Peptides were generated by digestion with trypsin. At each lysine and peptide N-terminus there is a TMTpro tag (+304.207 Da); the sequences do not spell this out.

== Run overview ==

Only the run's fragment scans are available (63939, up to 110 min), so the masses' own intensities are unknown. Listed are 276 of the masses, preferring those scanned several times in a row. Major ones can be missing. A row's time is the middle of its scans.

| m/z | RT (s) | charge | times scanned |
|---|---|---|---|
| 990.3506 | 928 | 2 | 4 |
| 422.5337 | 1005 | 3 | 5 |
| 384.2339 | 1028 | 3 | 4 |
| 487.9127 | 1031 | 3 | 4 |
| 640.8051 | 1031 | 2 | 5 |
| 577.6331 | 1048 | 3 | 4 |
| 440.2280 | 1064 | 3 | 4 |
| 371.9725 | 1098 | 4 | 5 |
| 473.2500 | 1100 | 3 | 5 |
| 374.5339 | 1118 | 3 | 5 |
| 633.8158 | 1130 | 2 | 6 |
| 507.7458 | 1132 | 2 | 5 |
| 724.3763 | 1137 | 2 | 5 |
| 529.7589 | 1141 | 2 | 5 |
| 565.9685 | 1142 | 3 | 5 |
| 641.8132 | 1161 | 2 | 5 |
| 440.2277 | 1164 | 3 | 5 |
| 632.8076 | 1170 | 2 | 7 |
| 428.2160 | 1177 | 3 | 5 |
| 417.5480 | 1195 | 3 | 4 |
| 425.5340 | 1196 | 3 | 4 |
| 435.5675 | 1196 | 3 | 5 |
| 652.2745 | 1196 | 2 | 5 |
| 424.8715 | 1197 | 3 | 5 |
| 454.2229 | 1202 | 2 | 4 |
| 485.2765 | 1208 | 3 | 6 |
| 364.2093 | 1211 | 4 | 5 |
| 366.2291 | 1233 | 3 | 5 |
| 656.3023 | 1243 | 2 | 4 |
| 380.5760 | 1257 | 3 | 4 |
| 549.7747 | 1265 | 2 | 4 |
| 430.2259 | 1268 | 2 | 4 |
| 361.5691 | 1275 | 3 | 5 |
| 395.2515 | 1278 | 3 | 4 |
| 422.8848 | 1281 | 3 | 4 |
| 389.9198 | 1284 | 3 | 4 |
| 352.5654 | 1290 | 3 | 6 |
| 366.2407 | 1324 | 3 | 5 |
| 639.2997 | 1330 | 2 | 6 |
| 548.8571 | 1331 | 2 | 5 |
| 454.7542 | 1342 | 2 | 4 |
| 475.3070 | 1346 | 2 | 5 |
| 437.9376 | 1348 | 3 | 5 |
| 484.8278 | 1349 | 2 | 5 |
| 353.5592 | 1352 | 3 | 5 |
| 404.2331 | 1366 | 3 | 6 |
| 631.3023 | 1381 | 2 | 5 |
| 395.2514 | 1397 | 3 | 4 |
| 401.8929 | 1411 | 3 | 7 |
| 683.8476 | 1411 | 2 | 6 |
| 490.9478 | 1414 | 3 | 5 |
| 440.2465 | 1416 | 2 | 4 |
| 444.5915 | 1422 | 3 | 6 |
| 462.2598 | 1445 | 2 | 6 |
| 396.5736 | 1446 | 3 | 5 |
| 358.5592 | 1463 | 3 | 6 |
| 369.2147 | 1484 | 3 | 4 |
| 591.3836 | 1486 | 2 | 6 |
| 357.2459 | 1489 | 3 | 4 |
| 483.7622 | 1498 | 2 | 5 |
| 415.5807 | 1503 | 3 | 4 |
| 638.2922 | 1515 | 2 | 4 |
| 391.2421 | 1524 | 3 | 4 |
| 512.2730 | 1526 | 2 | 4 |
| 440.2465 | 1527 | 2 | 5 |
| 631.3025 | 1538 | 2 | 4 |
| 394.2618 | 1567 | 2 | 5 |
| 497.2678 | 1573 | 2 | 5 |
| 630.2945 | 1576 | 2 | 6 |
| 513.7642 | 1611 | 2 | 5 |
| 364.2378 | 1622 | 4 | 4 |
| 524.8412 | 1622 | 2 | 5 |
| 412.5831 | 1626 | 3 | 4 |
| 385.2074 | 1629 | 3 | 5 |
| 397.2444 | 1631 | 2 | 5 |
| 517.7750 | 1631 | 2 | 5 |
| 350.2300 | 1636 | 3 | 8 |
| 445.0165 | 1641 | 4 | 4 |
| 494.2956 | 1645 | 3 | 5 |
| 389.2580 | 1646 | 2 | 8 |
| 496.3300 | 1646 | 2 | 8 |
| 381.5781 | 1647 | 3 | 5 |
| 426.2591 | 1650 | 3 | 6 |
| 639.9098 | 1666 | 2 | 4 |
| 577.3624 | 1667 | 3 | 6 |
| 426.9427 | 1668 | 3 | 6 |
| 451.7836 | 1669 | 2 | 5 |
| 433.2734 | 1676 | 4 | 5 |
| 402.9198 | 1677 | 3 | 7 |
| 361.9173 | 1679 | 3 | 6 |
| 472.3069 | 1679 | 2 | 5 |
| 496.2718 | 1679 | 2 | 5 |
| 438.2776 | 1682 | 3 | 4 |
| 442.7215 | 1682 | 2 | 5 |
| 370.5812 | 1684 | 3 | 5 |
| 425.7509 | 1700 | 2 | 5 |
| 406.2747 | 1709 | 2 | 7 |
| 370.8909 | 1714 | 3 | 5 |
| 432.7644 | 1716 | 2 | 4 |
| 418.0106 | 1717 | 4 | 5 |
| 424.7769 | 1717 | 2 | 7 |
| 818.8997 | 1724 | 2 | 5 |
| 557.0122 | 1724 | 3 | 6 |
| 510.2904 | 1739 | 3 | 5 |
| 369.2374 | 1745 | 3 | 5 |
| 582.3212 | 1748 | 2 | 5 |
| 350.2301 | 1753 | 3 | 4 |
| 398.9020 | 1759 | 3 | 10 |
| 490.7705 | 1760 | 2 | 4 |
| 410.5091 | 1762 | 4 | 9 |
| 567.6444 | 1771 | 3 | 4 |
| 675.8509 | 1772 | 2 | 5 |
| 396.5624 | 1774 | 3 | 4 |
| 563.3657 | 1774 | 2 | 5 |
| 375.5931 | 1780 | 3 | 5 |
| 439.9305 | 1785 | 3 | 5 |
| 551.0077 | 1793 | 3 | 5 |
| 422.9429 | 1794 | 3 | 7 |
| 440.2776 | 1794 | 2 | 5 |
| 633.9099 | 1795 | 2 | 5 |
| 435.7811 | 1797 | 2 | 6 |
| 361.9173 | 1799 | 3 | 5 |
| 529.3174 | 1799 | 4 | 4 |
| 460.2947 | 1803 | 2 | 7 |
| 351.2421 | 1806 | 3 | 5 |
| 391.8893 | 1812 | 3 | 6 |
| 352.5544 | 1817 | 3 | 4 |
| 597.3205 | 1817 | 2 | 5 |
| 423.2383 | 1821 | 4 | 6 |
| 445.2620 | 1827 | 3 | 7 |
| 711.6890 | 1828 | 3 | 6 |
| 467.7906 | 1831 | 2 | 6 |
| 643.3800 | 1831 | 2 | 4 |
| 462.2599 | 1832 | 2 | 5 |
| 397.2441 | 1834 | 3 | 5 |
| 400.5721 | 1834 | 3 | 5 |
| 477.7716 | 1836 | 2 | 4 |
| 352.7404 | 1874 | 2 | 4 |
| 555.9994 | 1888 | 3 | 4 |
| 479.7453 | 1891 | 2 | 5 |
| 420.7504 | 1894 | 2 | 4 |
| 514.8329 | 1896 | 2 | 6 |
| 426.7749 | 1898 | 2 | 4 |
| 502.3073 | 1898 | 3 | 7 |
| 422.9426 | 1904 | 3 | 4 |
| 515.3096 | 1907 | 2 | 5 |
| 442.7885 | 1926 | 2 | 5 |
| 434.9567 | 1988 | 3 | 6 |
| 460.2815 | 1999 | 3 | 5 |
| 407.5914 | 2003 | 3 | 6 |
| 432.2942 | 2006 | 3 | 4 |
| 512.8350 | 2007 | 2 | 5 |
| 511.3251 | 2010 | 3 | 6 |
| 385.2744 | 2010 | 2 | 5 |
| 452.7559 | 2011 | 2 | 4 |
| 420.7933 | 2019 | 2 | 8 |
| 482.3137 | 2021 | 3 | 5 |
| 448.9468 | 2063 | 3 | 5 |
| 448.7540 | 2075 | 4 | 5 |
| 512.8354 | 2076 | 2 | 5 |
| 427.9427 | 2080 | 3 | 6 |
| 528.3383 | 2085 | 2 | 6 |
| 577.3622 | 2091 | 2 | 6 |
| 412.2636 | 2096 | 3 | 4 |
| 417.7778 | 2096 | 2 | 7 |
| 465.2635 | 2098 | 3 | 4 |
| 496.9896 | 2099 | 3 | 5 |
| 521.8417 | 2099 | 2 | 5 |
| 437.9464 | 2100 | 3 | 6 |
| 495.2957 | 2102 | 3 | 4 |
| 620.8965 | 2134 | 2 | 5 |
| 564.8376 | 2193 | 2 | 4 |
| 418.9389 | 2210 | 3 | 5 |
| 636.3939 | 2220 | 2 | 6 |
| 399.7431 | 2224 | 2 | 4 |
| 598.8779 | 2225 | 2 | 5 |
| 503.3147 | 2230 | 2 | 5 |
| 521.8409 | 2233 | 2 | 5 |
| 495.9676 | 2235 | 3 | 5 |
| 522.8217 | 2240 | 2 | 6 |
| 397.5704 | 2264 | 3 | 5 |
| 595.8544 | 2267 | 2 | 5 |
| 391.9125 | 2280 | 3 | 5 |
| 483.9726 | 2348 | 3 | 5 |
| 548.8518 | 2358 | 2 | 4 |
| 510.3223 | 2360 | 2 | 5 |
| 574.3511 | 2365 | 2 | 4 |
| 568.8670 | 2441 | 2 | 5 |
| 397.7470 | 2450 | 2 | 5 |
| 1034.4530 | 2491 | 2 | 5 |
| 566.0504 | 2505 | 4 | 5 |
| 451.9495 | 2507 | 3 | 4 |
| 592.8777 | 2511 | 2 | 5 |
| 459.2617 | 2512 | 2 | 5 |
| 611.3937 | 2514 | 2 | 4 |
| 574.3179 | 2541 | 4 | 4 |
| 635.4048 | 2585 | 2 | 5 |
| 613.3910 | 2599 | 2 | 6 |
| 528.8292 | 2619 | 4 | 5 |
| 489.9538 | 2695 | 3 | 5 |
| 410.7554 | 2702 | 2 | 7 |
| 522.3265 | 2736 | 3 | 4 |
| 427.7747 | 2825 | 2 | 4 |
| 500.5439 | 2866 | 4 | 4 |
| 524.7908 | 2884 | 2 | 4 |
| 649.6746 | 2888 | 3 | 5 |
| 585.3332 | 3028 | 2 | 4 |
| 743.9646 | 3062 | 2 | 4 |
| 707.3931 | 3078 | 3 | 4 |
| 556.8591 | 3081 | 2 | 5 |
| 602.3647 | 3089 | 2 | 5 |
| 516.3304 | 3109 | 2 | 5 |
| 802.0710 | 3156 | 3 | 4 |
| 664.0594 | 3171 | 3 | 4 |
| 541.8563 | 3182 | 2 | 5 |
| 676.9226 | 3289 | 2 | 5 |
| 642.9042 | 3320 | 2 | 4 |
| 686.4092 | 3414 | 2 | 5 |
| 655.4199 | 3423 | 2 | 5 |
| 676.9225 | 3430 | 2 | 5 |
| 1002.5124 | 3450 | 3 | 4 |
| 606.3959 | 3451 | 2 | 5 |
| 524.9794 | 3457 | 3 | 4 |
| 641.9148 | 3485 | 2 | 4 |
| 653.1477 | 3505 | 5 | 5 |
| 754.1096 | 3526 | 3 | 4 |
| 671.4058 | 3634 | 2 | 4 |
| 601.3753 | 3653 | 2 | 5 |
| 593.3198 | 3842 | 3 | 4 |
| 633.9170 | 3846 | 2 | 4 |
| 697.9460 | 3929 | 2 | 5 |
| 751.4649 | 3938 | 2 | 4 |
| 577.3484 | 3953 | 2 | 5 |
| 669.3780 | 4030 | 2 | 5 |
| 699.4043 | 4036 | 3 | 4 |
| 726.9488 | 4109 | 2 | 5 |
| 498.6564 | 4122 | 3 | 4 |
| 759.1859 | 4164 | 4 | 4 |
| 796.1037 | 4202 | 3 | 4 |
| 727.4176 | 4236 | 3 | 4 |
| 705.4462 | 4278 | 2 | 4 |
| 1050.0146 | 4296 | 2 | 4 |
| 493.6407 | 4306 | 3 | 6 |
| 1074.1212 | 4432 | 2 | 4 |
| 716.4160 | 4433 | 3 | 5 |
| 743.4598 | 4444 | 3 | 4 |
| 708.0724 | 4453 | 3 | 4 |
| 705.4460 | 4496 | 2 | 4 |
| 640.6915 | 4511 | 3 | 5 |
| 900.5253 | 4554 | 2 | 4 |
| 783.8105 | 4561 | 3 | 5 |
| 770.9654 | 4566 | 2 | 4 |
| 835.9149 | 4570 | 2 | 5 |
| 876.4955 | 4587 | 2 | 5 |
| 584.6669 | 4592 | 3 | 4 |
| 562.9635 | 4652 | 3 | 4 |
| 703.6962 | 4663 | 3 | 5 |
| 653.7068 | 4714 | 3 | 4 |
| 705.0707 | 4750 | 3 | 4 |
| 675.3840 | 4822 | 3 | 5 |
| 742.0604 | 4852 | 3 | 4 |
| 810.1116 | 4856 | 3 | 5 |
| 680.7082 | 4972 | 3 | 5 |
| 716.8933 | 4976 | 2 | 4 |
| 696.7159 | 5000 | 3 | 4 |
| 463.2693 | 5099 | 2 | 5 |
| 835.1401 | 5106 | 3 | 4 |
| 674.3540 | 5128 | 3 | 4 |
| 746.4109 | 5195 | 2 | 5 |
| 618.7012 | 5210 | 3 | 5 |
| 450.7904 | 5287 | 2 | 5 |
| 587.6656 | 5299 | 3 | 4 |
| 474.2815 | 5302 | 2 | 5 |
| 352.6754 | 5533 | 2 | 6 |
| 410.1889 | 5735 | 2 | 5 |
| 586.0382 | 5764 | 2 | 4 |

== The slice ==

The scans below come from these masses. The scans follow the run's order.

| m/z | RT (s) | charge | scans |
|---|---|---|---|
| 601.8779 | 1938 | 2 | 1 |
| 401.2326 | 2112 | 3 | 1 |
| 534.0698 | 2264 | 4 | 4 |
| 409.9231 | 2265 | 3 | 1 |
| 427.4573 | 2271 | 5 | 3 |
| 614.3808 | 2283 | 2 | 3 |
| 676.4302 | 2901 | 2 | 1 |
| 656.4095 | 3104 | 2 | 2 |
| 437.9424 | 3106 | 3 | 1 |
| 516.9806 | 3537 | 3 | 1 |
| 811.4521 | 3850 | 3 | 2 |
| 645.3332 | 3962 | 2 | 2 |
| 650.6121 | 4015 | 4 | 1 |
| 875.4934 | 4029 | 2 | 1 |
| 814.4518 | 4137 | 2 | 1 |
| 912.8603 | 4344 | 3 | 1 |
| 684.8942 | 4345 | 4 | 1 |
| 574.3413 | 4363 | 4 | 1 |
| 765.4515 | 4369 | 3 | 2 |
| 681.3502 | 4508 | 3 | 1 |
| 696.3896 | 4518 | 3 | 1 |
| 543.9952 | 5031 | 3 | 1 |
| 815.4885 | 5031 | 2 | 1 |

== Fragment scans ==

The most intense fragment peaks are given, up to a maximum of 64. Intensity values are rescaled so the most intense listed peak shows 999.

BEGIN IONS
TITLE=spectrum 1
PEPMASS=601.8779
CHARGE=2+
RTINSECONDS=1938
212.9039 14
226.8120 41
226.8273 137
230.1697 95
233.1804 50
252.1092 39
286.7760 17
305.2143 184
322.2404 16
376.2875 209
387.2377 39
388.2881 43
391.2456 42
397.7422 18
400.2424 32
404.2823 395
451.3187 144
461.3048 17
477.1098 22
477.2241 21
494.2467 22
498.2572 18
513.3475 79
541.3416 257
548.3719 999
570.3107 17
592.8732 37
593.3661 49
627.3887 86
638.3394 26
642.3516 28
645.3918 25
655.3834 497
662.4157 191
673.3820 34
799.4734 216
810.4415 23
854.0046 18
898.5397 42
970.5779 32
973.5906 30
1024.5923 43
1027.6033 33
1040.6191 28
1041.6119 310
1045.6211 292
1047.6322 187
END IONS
Fragment annotation: no assignments
Assignment: none found

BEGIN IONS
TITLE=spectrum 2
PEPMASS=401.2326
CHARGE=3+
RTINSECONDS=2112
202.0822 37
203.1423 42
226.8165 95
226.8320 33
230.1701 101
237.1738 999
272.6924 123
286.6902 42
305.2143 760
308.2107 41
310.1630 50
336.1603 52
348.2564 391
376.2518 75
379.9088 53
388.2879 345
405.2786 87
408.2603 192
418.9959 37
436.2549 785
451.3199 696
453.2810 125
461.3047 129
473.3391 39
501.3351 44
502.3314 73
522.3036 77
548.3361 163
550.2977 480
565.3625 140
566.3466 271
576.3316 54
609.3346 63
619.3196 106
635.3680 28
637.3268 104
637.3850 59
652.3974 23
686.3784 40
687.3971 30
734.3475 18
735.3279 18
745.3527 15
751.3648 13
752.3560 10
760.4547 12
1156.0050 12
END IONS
Fragment annotation: no assignments
Assignment: not identified

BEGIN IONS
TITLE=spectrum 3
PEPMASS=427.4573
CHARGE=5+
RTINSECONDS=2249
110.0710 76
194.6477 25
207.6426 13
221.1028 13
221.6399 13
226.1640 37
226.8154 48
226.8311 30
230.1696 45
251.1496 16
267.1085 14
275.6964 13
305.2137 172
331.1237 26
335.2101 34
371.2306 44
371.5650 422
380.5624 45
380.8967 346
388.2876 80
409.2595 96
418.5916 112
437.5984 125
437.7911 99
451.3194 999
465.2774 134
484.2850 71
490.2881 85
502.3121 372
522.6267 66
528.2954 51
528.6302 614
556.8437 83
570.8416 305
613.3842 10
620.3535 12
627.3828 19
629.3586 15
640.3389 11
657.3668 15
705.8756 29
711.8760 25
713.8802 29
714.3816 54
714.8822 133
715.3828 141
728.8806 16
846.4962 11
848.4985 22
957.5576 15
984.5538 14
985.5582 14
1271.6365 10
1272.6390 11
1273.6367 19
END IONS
Fragment annotation: immonium H at 110.0710, b1^2 at 221.6399, y1^2 at 226.1640, int. HL at 251.1496, int. EH at 267.1085, y2^2 at 275.6964, tag ion at 305.2137, int. GTGD at 331.1237, b3^3 at 335.2101, b4^3 at 380.8967, b5^3 at 418.5916, b6^3 at 437.5984, b2^2 at 437.7911, y1 at 451.3194, b8^3 at 490.2881, b3^2 at 502.3121, b9^3 at 528.6302, b4^2 at 570.8416, b5^2 at 627.3828, y10^2 at 846.4962
Assignment: HKEHLGTGDVK
Estimated confidence: 0.99

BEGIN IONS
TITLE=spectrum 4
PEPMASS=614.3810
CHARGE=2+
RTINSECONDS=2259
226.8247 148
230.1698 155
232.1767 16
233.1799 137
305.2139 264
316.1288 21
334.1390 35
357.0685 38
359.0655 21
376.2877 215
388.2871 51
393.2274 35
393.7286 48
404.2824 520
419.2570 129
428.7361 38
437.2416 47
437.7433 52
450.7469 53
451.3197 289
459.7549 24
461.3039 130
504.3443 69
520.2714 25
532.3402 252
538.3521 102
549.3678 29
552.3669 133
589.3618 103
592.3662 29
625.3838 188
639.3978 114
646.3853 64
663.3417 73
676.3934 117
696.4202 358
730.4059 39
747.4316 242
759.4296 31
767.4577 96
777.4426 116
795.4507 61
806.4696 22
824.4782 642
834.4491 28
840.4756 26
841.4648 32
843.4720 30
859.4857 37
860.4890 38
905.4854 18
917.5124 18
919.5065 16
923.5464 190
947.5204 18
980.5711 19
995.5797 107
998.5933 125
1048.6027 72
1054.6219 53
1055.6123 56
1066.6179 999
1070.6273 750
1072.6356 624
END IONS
Fragment annotation: tag ion at 305.2139, a1 at 376.2877, b1 at 404.2824, y1 at 451.3197, b2 at 461.3039, a3 at 504.3443, b3 at 532.3402, y2 at 552.3669, b4 at 589.3618, y3 at 639.3978, b5 at 676.3934, y4 at 696.4202, b6-18 at 759.4296, y5 at 767.4577, b6 at 777.4426, y6-18 at 806.4696, y6 at 824.4782
Assignment: VGAGSTK
Estimated confidence: 0.99

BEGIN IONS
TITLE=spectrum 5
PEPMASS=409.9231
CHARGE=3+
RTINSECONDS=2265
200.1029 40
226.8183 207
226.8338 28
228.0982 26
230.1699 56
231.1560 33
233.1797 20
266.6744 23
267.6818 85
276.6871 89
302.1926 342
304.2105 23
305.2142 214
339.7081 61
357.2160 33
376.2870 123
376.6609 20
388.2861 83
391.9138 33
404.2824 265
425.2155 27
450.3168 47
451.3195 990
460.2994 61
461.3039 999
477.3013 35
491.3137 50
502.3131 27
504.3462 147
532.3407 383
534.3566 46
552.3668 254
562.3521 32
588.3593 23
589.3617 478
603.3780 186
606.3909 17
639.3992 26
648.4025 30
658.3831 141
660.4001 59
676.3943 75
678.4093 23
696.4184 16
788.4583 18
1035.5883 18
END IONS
Same neutral mass as scan 4, at another charge and at about the same time. Shared peaks include scan 4's b2, b3, b4, b5, y1, y2, y3 and y4.
Fragment annotation: y2-18^2 at 267.6818, y2^2 at 276.6871, tag ion at 305.2142, y4-18^2 at 339.7081, a1 at 376.2870, b1 at 404.2824, y1 at 451.3195, b2 at 461.3039, a3 at 504.3462, b3 at 532.3407, y2-18 at 534.3566, y2 at 552.3668, b4 at 589.3617, y3 at 639.3992, a5 at 648.4025, b5-18 at 658.3831, b5 at 676.3943, y4-18 at 678.4093, y4 at 696.4184
Assignment: VGAGSTK
Estimated confidence: 0.99

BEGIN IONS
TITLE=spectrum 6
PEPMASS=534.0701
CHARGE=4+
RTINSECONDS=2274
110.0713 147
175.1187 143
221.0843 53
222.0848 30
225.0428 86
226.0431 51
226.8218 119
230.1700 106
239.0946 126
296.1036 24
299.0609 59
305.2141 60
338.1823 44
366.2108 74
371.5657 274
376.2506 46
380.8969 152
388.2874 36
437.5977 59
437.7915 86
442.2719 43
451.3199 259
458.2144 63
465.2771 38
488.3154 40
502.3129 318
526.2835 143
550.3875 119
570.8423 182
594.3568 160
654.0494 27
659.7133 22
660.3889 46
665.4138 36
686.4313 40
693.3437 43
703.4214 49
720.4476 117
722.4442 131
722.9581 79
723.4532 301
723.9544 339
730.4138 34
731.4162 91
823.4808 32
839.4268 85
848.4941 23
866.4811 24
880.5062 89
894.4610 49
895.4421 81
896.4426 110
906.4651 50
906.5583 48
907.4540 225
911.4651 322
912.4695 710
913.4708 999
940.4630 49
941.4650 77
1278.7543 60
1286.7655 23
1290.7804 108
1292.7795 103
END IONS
Same neutral mass as scan 3, at another charge and at about the same time. The peaks in common include that scan's b2^2, b3^2, b4^2, b4^3, b6^3 and y1.
Fragment annotation: immonium H at 110.0713, tag ion at 305.2141, b4^3 at 380.8969, b6^3 at 437.5977, b2^2 at 437.7915, b1 at 442.2719, y1 at 451.3199, b3^2 at 502.3129, y2 at 550.3875, b4^2 at 570.8423, y3 at 665.4138, y5 at 823.4808, y6 at 880.5062, b6-18 at 1292.7795
Assignment: HKEHLGTGDVK
Estimated confidence: 0.99

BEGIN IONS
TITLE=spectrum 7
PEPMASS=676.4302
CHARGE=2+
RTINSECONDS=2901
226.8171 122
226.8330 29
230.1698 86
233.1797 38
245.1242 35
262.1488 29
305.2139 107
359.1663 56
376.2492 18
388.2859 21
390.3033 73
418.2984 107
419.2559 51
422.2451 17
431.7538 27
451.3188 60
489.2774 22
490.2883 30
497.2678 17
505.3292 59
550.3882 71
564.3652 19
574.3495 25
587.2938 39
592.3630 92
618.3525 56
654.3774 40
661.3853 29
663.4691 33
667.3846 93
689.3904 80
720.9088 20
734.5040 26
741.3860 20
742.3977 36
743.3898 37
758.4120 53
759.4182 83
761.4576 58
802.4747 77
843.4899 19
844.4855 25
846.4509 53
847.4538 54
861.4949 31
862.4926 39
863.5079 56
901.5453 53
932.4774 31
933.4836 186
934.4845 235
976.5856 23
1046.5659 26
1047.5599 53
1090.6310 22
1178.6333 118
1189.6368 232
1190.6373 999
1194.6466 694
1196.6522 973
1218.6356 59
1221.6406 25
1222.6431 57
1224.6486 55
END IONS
Fragment annotation: tag ion at 305.2139, b1 at 419.2559, y1 at 451.3188, b2 at 490.2883, y2 at 550.3882, b3 at 618.3525, y3 at 663.4691, b4 at 689.3904, y4 at 734.5040, b5 at 802.4747, b6 at 901.5453
Assignment: NAQAIVK
Estimated confidence: 0.90
Looks chimeric with: LSSPATLNSR (2+), giving y2 at 262.1488, y4 at 489.2774, b2 at 505.3292, b3 at 592.3630, y7 at 758.4120, b6 at 861.4949, y9 at 932.4774

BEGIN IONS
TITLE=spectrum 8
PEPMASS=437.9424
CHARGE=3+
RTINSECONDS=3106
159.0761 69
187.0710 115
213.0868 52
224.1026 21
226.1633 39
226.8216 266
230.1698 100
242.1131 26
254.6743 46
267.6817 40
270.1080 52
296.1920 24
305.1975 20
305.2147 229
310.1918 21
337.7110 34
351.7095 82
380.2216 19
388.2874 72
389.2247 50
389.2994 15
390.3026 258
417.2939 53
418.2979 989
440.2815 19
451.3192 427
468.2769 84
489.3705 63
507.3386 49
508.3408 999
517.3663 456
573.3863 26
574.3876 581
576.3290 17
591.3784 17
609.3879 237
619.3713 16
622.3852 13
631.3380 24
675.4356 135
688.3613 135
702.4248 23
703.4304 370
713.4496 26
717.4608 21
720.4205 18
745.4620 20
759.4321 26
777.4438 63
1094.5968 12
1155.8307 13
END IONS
Fragment annotation: int. TG at 159.0761, int. GE at 187.0710, y1^2 at 226.1633, y2^2 at 254.6743, y3-18^2 at 296.1920, y3^2 at 305.1975, tag ion at 305.2147, y5-18^2 at 389.2247, a1 at 390.3026, b1 at 418.2979, y1 at 451.3192, a2 at 489.3705, y2 at 508.3408, b2 at 517.3663, b3 at 574.3876, y3-18 at 591.3784, y3 at 609.3879, a4 at 675.4356, b4 at 703.4304, y4-18 at 720.4205, y5-18 at 777.4438
Assignment: LVGETGK
Estimated confidence: 0.95

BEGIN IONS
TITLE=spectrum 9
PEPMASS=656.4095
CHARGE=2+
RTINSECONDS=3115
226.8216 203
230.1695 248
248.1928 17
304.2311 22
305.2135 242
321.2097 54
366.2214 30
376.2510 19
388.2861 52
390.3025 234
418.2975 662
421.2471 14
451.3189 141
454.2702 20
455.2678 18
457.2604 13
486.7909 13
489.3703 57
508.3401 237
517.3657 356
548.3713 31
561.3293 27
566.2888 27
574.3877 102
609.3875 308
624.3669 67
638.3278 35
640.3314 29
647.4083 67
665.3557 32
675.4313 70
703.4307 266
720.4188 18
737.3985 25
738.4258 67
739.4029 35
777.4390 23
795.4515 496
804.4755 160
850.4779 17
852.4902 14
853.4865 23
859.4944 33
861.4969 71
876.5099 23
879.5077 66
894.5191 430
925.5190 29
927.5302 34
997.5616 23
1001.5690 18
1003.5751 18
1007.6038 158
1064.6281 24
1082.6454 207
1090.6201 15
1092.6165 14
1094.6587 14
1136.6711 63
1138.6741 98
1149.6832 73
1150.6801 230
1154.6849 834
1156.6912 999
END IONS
Same neutral mass as scan 8, at another charge and at about the same time. Shared peaks include scan 8's b1, b2, b3, b4, y1, y2 and y3.
Fragment annotation: tag ion at 305.2135, a1 at 390.3025, b1 at 418.2975, y1 at 451.3189, a2 at 489.3703, y2 at 508.3401, b2 at 517.3657, b3 at 574.3877, y3 at 609.3875, precursor-18^2 at 647.4083, a4 at 675.4313, b4 at 703.4307, y4-18 at 720.4188, y4 at 738.4258, y5-18 at 777.4390, y5 at 795.4515, b5 at 804.4755, b6 at 861.4969, y6-18 at 876.5099, y6 at 894.5191
Assignment: LVGETGK
Estimated confidence: 0.99

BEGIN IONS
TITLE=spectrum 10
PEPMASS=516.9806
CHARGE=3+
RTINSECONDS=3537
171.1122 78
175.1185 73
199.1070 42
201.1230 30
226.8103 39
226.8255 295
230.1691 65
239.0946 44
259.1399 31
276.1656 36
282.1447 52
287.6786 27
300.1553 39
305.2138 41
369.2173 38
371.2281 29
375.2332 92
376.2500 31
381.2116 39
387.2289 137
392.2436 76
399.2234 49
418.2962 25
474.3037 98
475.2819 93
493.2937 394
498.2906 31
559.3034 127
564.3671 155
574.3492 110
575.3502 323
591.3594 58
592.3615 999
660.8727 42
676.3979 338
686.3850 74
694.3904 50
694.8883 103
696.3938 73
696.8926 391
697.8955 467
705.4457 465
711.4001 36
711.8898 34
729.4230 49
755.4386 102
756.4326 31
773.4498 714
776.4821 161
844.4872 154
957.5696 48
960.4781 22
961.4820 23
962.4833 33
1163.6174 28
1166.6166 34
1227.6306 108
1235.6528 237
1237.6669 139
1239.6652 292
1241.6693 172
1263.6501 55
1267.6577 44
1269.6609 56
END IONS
Fragment annotation: int. PT-28 at 171.1122, y1 at 175.1185, int. PT at 199.1070, int. TV at 201.1230, y2-17 at 259.1399, y2 at 276.1656, int. PTT-18 at 282.1447, int. PTT at 300.1553, tag ion at 305.2138, y3 at 375.2332, y7^2 at 387.2289, b1 at 392.2436, int. PTTV at 399.2234, y4 at 474.3037, b2-18 at 475.2819, b2 at 493.2937, int. PTTVV at 498.2906, a3 at 564.3671, b3-18 at 574.3492, y5 at 575.3502, b3 at 592.3615, y6 at 676.3979, b4 at 705.4457, y7-18 at 755.4386, y7 at 773.4498, b5 at 776.4821, y8 at 844.4872, y9 at 957.5696
Assignment: STVLAPTTVVTR
Estimated confidence: 0.99

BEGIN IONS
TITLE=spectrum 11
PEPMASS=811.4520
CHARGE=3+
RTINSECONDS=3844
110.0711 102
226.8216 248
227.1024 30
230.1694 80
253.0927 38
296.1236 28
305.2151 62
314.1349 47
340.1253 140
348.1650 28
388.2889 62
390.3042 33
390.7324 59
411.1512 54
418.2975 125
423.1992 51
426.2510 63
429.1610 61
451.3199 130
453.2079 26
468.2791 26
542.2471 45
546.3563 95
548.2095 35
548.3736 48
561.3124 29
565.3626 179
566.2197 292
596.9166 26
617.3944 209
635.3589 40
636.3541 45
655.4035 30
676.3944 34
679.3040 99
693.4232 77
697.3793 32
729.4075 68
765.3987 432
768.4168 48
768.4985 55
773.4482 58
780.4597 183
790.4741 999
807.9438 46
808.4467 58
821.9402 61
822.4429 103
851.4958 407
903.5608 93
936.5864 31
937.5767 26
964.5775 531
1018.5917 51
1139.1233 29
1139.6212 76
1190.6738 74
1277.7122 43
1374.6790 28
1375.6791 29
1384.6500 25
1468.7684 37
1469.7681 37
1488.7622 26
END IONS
Fragment annotation: immonium H at 110.0711, int. PE at 227.1024, int. HD at 253.0927, int. PES-18 at 296.1236, tag ion at 305.2151, int. PES at 314.1349, int. SHD at 340.1253, a1 at 390.3042, b1 at 418.2975, y1 at 451.3199, int. SHDI at 453.2079, b2 at 546.3563, y2 at 565.3626, int. PESHD at 566.2197, b3 at 617.3944, y3-17 at 676.3944, int. PESHDI at 679.3040, y3 at 693.4232, b11^2 at 765.3987, y4-17 at 773.4482, b4 at 780.4597, y4 at 790.4741, b12^2 at 821.9402, b12^2 iso1 at 822.4429, b5 at 851.4958, y5 at 903.5608, a6 at 936.5864, b6 at 964.5775, y6 at 1018.5917, b8 at 1190.6738, b9 at 1277.7122, y10 at 1468.7684, y10 iso1 at 1469.7681
Assignment: LQAYALPESHDIPQNK
Estimated confidence: 0.99

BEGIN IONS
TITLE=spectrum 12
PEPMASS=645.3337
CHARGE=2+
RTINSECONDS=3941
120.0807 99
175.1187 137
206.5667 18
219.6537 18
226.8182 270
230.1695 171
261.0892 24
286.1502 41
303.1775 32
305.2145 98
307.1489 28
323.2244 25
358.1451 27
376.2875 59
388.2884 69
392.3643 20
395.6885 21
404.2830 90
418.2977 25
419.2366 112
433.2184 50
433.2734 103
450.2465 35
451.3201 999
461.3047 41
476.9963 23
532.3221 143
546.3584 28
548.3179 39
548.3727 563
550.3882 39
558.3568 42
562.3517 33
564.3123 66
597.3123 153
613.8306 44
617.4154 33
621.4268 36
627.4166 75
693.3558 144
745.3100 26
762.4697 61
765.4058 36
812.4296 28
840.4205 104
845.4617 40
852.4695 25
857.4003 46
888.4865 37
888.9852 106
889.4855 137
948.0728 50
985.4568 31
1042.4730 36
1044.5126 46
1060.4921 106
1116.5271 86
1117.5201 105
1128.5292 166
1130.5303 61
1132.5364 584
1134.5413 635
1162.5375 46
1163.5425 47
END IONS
Fragment annotation: immonium F at 120.0807, y1 at 175.1187, y3-17 at 286.1502, y3 at 303.1775, tag ion at 305.2145, y4-17 at 433.2184, b1 at 433.2734, y4 at 450.2465, b2 at 564.3123, y5 at 597.3123, b3 at 693.3558, a4 at 812.4296, b4 at 840.4205, y7 at 857.4003, b6 at 1044.5126
Assignment: QMQ(deam)FFGAR
Estimated confidence: 0.99

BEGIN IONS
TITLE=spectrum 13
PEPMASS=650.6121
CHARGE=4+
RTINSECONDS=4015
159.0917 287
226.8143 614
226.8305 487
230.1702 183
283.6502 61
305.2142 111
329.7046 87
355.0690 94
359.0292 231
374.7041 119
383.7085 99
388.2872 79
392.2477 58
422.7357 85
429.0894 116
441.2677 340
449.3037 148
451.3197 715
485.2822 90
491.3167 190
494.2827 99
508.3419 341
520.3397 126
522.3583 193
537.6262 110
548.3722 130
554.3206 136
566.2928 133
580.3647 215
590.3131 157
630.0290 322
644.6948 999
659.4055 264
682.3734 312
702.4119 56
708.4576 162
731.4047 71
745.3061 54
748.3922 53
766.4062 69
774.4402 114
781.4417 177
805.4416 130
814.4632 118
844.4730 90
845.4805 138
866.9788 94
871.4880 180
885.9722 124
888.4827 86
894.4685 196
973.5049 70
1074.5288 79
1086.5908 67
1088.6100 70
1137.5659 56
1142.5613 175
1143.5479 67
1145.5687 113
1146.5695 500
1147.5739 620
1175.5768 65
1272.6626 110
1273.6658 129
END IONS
Fragment annotation: no assignments
Assignment: unknown
A peptide near this m/z would explain some peaks: NM(ox)VTQWGFSEK (3+), giving y1 at 451.3197, b2 at 566.2928, y2 at 580.3647, b4 at 766.4062, y4 at 814.4632, y5 at 871.4880, b5 at 894.4685, b7 at 1137.5659

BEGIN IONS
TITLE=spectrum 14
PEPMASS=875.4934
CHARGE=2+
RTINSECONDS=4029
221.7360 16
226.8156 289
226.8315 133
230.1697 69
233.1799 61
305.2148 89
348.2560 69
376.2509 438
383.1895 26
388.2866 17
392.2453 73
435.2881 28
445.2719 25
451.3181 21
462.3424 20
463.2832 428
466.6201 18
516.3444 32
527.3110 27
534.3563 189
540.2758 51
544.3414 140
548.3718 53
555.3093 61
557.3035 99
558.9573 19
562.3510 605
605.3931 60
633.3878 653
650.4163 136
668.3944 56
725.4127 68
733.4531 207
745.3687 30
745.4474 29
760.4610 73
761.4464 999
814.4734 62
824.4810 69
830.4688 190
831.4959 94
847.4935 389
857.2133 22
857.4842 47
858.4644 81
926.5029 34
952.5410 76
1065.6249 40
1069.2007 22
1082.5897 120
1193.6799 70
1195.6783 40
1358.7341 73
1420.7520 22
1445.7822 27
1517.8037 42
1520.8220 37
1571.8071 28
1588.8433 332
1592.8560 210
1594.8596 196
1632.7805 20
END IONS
Fragment annotation: tag ion at 305.2148, b1 at 392.2453, a2 at 527.3110, y5-17 at 540.2758, b2 at 555.3093, y5 at 557.3035, b3 at 668.3944, b4 at 725.4127, b5 at 824.4810, y8 at 926.5029, b6 at 952.5410, b7 at 1065.6249, y10 at 1082.5897, b8 at 1193.6799, y11 at 1195.6783, y12 at 1358.7341
Assignment: SYIGVQIQPGLDR
Estimated confidence: 0.90

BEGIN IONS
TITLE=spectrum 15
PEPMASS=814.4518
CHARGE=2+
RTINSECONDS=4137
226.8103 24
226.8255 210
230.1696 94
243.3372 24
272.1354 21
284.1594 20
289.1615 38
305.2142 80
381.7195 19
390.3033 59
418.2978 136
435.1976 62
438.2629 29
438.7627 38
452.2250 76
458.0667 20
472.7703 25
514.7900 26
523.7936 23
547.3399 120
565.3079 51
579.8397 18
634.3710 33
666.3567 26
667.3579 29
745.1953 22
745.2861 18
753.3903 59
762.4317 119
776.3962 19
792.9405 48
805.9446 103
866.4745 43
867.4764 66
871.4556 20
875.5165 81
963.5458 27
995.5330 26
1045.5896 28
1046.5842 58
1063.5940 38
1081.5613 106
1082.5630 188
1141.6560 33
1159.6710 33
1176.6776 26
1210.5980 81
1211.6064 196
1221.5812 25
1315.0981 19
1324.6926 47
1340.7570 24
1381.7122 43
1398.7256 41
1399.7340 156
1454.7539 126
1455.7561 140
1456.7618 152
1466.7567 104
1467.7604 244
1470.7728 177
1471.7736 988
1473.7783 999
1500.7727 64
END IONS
Fragment annotation: y3-17 at 272.1354, y3 at 289.1615, tag ion at 305.2142, a1 at 390.3033, b1 at 418.2978, y4-17 at 435.1976, y4 at 452.2250, b2 at 547.3399, y5 at 565.3079, b3 at 634.3710, y6 at 666.3567, y7 at 753.3903, b4 at 762.4317, precursor-17^2 at 805.9446, y8 at 866.4745, b5 at 875.5165, b7-18 at 1045.5896, b7 at 1063.5940, y10 at 1081.5613, b8 at 1176.6776, y11 at 1210.5980
Assignment: LESQISTLYGGR
Estimated confidence: 0.99

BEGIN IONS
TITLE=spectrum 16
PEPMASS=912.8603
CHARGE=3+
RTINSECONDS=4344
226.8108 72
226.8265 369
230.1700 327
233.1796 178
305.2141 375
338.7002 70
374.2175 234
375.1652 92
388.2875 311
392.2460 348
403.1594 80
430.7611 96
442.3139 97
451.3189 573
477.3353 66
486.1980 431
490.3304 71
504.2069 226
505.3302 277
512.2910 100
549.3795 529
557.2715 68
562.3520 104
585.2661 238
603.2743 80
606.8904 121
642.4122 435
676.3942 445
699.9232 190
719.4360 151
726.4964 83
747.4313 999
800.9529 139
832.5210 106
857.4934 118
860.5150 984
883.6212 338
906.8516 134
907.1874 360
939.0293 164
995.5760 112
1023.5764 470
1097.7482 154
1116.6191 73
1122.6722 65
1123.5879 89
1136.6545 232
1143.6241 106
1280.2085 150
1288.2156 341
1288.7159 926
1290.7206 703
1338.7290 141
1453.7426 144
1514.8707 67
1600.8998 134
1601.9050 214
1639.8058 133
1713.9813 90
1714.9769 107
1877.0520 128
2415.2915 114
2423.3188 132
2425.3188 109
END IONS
Fragment annotation: tag ion at 305.2141, b1 at 392.2460, y2^2 at 442.3139, y1 at 451.3189, a2 at 477.3353, b2 at 505.3302, y4^2 at 549.3795, b3 at 562.3520, y5^2 at 606.8904, y6^2 at 642.4122, b4 at 676.3942, y7^2 at 699.9232, a5 at 719.4360, b5 at 747.4313, y9^2 at 800.9529, a6 at 832.5210, y10^2 at 857.4934, b6 at 860.5150, y2 at 883.6212, precursor-18^3 at 906.8516, precursor-17^3 at 907.1874, y11^2 at 939.0293, y12^2 at 995.5760, b7 at 1023.5764, y4 at 1097.7482, y15^2 at 1116.6191, b8 at 1136.6545, b16^2 at 1143.6241, b10 at 1338.7290, b11 at 1453.7426, y9 at 1600.8998, y9 iso1 at 1601.9050, b13 at 1639.8058, y10 at 1713.9813, y10 iso1 at 1714.9769, y11 at 1877.0520
Assignment: SLGNAIYLSDDADTIKK
Estimated confidence: 0.99

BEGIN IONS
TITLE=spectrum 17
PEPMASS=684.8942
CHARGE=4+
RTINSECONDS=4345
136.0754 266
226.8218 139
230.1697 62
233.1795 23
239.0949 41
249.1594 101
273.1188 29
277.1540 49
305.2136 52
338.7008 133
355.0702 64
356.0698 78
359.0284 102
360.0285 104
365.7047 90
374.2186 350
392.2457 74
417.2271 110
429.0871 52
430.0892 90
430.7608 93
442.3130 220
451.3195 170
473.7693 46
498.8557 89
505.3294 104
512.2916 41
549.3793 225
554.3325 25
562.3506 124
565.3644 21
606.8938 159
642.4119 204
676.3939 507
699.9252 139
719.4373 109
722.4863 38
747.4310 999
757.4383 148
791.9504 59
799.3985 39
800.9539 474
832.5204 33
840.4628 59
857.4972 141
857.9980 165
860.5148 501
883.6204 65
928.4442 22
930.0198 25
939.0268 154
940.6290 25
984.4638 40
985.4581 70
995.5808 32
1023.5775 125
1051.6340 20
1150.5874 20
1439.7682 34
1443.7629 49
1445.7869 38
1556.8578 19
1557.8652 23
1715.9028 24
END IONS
The same neutral mass as scan 16, at another charge and at about the same time. Shared peaks include scan 16's y2^2, y4^2, y5^2, y6^2, y7^2, y9^2, y10^2 and y11^2.
Fragment annotation: immonium Y at 136.0754, int. IY-28 at 249.1594, int. IY at 277.1540, tag ion at 305.2136, b1 at 392.2457, y2^2 at 442.3130, y1 at 451.3195, y3^2 at 498.8557, b2 at 505.3294, y4^2 at 549.3793, b3 at 562.3506, y5^2 at 606.8938, y6^2 at 642.4119, b4 at 676.3939, y7^2 at 699.9252, a5 at 719.4373, b5 at 747.4310, y8^2 at 757.4383, y9-18^2 at 791.9504, y9^2 at 800.9539, a6 at 832.5204, y10^2 at 857.4972, y10^2 iso1 at 857.9980, b6 at 860.5148, y2 at 883.6204, y11-18^2 at 930.0198, y11^2 at 939.0268, a7 at 995.5808, b7 at 1023.5775
Assignment: SLGNAIYLSDDADTIKK
Estimated confidence: 0.99

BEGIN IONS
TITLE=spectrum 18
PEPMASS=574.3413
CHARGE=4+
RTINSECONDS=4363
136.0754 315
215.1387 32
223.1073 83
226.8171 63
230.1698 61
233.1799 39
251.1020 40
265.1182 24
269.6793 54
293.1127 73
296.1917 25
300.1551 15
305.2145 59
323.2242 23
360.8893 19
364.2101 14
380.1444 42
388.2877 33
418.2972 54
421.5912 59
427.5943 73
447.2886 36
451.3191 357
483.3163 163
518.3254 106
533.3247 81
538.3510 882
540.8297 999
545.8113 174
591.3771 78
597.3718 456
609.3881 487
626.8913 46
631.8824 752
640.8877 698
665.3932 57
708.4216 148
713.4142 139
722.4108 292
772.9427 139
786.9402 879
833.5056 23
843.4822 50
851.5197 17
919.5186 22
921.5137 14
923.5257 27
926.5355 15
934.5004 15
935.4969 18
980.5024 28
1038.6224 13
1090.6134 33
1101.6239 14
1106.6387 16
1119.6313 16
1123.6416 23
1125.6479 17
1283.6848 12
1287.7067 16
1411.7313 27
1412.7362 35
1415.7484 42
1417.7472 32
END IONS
Fragment annotation: immonium Y at 136.0754, int. SY-28 at 223.1073, int. SY at 251.1020, int. YE-28 at 265.1182, y2^2 at 269.6793, int. YE at 293.1127, y3-18^2 at 296.1917, tag ion at 305.2145, int. SYE at 380.1444, b1 at 418.2972, y1 at 451.3191, b3^2 at 483.3163, b2 at 533.3247, y2 at 538.3510, b4^2 at 540.8297, y3-18 at 591.3771, b5^2 at 597.3718, y3 at 609.3881, b6-18^2 at 631.8824, b6^2 at 640.8877, b7-18^2 at 713.4142, b8^2 at 786.9402, y5-18 at 833.5056, b9^2 at 843.4822, y5 at 851.5197
Assignment: LDKDISYELASK
Estimated confidence: 0.99

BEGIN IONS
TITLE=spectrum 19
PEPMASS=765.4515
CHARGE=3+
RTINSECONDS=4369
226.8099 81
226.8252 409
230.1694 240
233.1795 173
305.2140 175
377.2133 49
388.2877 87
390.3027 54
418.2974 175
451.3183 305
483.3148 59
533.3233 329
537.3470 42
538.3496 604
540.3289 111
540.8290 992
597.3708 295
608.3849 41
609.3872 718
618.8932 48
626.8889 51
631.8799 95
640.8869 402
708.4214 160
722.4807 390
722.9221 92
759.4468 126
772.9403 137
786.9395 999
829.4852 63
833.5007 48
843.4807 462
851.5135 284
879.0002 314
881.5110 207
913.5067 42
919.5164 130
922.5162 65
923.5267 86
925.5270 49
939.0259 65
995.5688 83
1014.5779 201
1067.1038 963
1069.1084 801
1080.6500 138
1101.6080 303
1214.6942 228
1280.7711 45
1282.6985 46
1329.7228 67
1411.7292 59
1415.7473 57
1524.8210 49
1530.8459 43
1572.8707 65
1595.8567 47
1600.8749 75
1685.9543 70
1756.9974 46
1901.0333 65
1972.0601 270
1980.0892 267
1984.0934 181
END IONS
The same neutral mass as scan 18, in a different charge state and at about the same time. Shared peaks include scan 18's b5^2, b6^2, b8^2, b9^2, y1, y2, y3 and y5.
Fragment annotation: tag ion at 305.2140, a1 at 390.3027, b1 at 418.2974, y1 at 451.3183, b3^2 at 483.3148, b2 at 533.3233, y2 at 538.3496, b4^2 at 540.8290, b5^2 at 597.3708, y3 at 609.3872, b6-18^2 at 631.8799, b6^2 at 640.8869, precursor-18^3 at 759.4468, b8^2 at 786.9395, y5-18 at 833.5007, b9^2 at 843.4807, y5 at 851.5135, b10^2 at 879.0002, y10^2 at 881.5110, b11-18^2 at 913.5067, b11^2 at 922.5162, y11^2 at 939.0259, y6 at 1014.5779, b4 at 1080.6500, y7 at 1101.6080, y8 at 1214.6942, b6 at 1280.7711, y9 at 1329.7228, b8 at 1572.8707, b9 at 1685.9543, b10 at 1756.9974
Assignment: LDKDISYELASK
Estimated confidence: 0.99

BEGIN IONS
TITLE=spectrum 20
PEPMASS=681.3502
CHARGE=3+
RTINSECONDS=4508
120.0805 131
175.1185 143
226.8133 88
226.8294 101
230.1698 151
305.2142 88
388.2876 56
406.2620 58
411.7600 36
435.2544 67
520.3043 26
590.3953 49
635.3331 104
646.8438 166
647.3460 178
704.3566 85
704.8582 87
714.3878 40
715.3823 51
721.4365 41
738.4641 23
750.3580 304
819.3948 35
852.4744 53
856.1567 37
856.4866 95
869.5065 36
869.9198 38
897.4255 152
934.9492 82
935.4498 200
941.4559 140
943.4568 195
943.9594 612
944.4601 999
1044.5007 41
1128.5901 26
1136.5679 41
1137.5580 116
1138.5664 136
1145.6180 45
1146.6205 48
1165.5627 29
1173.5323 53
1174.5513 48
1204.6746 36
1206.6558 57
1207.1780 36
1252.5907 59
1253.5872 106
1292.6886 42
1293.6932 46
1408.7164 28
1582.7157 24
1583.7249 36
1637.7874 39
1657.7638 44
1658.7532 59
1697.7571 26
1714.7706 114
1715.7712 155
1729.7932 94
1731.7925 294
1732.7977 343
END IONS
Fragment annotation: immonium F at 120.0805, y1 at 175.1185, tag ion at 305.2142, b1 at 406.2620, y4^2 at 435.2544, b2 at 520.3043, y2-17 at 590.3953, b3 at 635.3331, y7^2 at 646.8438, y7^2 iso1 at 647.3460, y8^2 at 704.3566, y8^2 iso1 at 704.8582, y3-17 at 721.4365, y3 at 738.4641, b4 at 750.3580, y4-17 at 852.4744, y4 at 869.5065, b5 at 897.4255, b6 at 1044.5007, y6-17 at 1128.5901, y6 at 1145.6180, y6 iso1 at 1146.6205, b7 at 1173.5323, y7 at 1292.6886, y7 iso1 at 1293.6932
Assignment: TNDDFFEMMKR
Estimated confidence: 0.99

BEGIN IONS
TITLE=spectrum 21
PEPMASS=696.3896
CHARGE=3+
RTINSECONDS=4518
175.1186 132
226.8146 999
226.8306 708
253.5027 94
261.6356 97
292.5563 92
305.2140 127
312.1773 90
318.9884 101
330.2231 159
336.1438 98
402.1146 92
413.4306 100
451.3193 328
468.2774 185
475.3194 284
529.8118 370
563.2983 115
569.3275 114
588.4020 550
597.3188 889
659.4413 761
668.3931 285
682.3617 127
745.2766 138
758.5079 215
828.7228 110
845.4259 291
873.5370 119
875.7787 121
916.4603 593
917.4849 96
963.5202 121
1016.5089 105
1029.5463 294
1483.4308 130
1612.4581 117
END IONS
Fragment annotation: y1 at 175.1186, tag ion at 305.2140, y2 at 312.1773, b2 at 475.3194, b3 at 588.4020, b4 at 659.4413, y5 at 682.3617, b5 at 758.5079, y6 at 845.4259, b6 at 873.5370, y7 at 916.4603, y8 at 1029.5463
Assignment: VAIAVDNALAYQEIHR
Estimated confidence: 0.99

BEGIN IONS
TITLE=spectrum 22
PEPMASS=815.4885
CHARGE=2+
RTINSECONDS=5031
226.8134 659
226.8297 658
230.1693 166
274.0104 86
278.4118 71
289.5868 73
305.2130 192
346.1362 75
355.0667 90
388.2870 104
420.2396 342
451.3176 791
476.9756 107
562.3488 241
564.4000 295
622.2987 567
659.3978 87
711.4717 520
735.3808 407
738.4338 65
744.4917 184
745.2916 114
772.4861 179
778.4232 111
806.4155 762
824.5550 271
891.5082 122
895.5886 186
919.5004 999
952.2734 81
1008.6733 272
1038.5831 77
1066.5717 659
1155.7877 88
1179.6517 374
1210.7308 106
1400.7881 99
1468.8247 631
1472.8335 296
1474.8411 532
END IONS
Fragment annotation: tag ion at 305.2130, b1 at 420.2396, y1 at 451.3176, y7^2 at 562.3488, y2 at 564.4000, b3 at 622.2987, y3 at 711.4717, b4 at 735.3808, a5 at 778.4232, b5 at 806.4155, y4 at 824.5550, a6 at 891.5082, y5 at 895.5886, b6 at 919.5004, y6 at 1008.6733, b7 at 1066.5717, b8 at 1179.6517, y8 at 1210.7308
Assignment: DSDLALFIK
Estimated confidence: 0.99

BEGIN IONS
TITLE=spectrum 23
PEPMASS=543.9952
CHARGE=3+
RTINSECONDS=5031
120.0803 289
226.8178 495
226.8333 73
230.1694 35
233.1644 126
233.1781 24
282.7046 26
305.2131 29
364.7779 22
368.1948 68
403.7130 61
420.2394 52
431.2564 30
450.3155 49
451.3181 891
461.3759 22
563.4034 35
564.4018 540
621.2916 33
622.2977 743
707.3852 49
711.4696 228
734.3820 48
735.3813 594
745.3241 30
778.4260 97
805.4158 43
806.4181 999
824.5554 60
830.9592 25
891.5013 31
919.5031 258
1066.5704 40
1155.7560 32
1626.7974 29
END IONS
Same neutral mass as scan 22, in a different charge state and at about the same time. The peaks in common include that scan's b4, b5, b6, b7, y1, y2, y3 and y4.
Fragment annotation: immonium F at 120.0803, y2^2 at 282.7046, tag ion at 305.2131, b1 at 420.2394, y1 at 451.3181, y2 at 564.4018, b3 at 622.2977, a4 at 707.3852, y3 at 711.4696, b4 at 735.3813, a5 at 778.4260, b5 at 806.4181, y4 at 824.5554, a6 at 891.5013, b6 at 919.5031, b7 at 1066.5704
Assignment: DSDLALFIK
Estimated confidence: 0.99

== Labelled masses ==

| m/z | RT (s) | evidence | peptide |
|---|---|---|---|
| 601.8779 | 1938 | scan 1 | no label |
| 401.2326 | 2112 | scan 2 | no label |
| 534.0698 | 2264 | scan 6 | HKEHLGTGDVK |
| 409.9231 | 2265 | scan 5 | VGAGSTK |
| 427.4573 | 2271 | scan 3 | HKEHLGTGDVK |
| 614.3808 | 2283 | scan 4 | VGAGSTK |
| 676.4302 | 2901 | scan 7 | NAQAIVK |
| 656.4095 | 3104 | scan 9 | LVGETGK |
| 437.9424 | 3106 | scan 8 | LVGETGK |
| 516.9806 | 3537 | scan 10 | STVLAPTTVVTR |
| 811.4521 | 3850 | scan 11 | LQAYALPESHDIPQNK |
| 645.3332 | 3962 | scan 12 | QMQ(deam)FFGAR |
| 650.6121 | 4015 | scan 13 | no label |
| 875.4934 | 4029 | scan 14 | SYIGVQIQPGLDR |
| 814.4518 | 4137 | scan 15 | LESQISTLYGGR |
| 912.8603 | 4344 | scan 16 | SLGNAIYLSDDADTIKK |
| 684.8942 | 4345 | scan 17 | SLGNAIYLSDDADTIKK |
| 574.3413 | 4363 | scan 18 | LDKDISYELASK |
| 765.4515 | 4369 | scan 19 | LDKDISYELASK |
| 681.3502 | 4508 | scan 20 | TNDDFFEMMKR |
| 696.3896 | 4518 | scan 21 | VAIAVDNALAYQEIHR |
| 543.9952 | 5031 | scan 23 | DSDLALFIK |
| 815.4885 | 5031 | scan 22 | DSDLALFIK |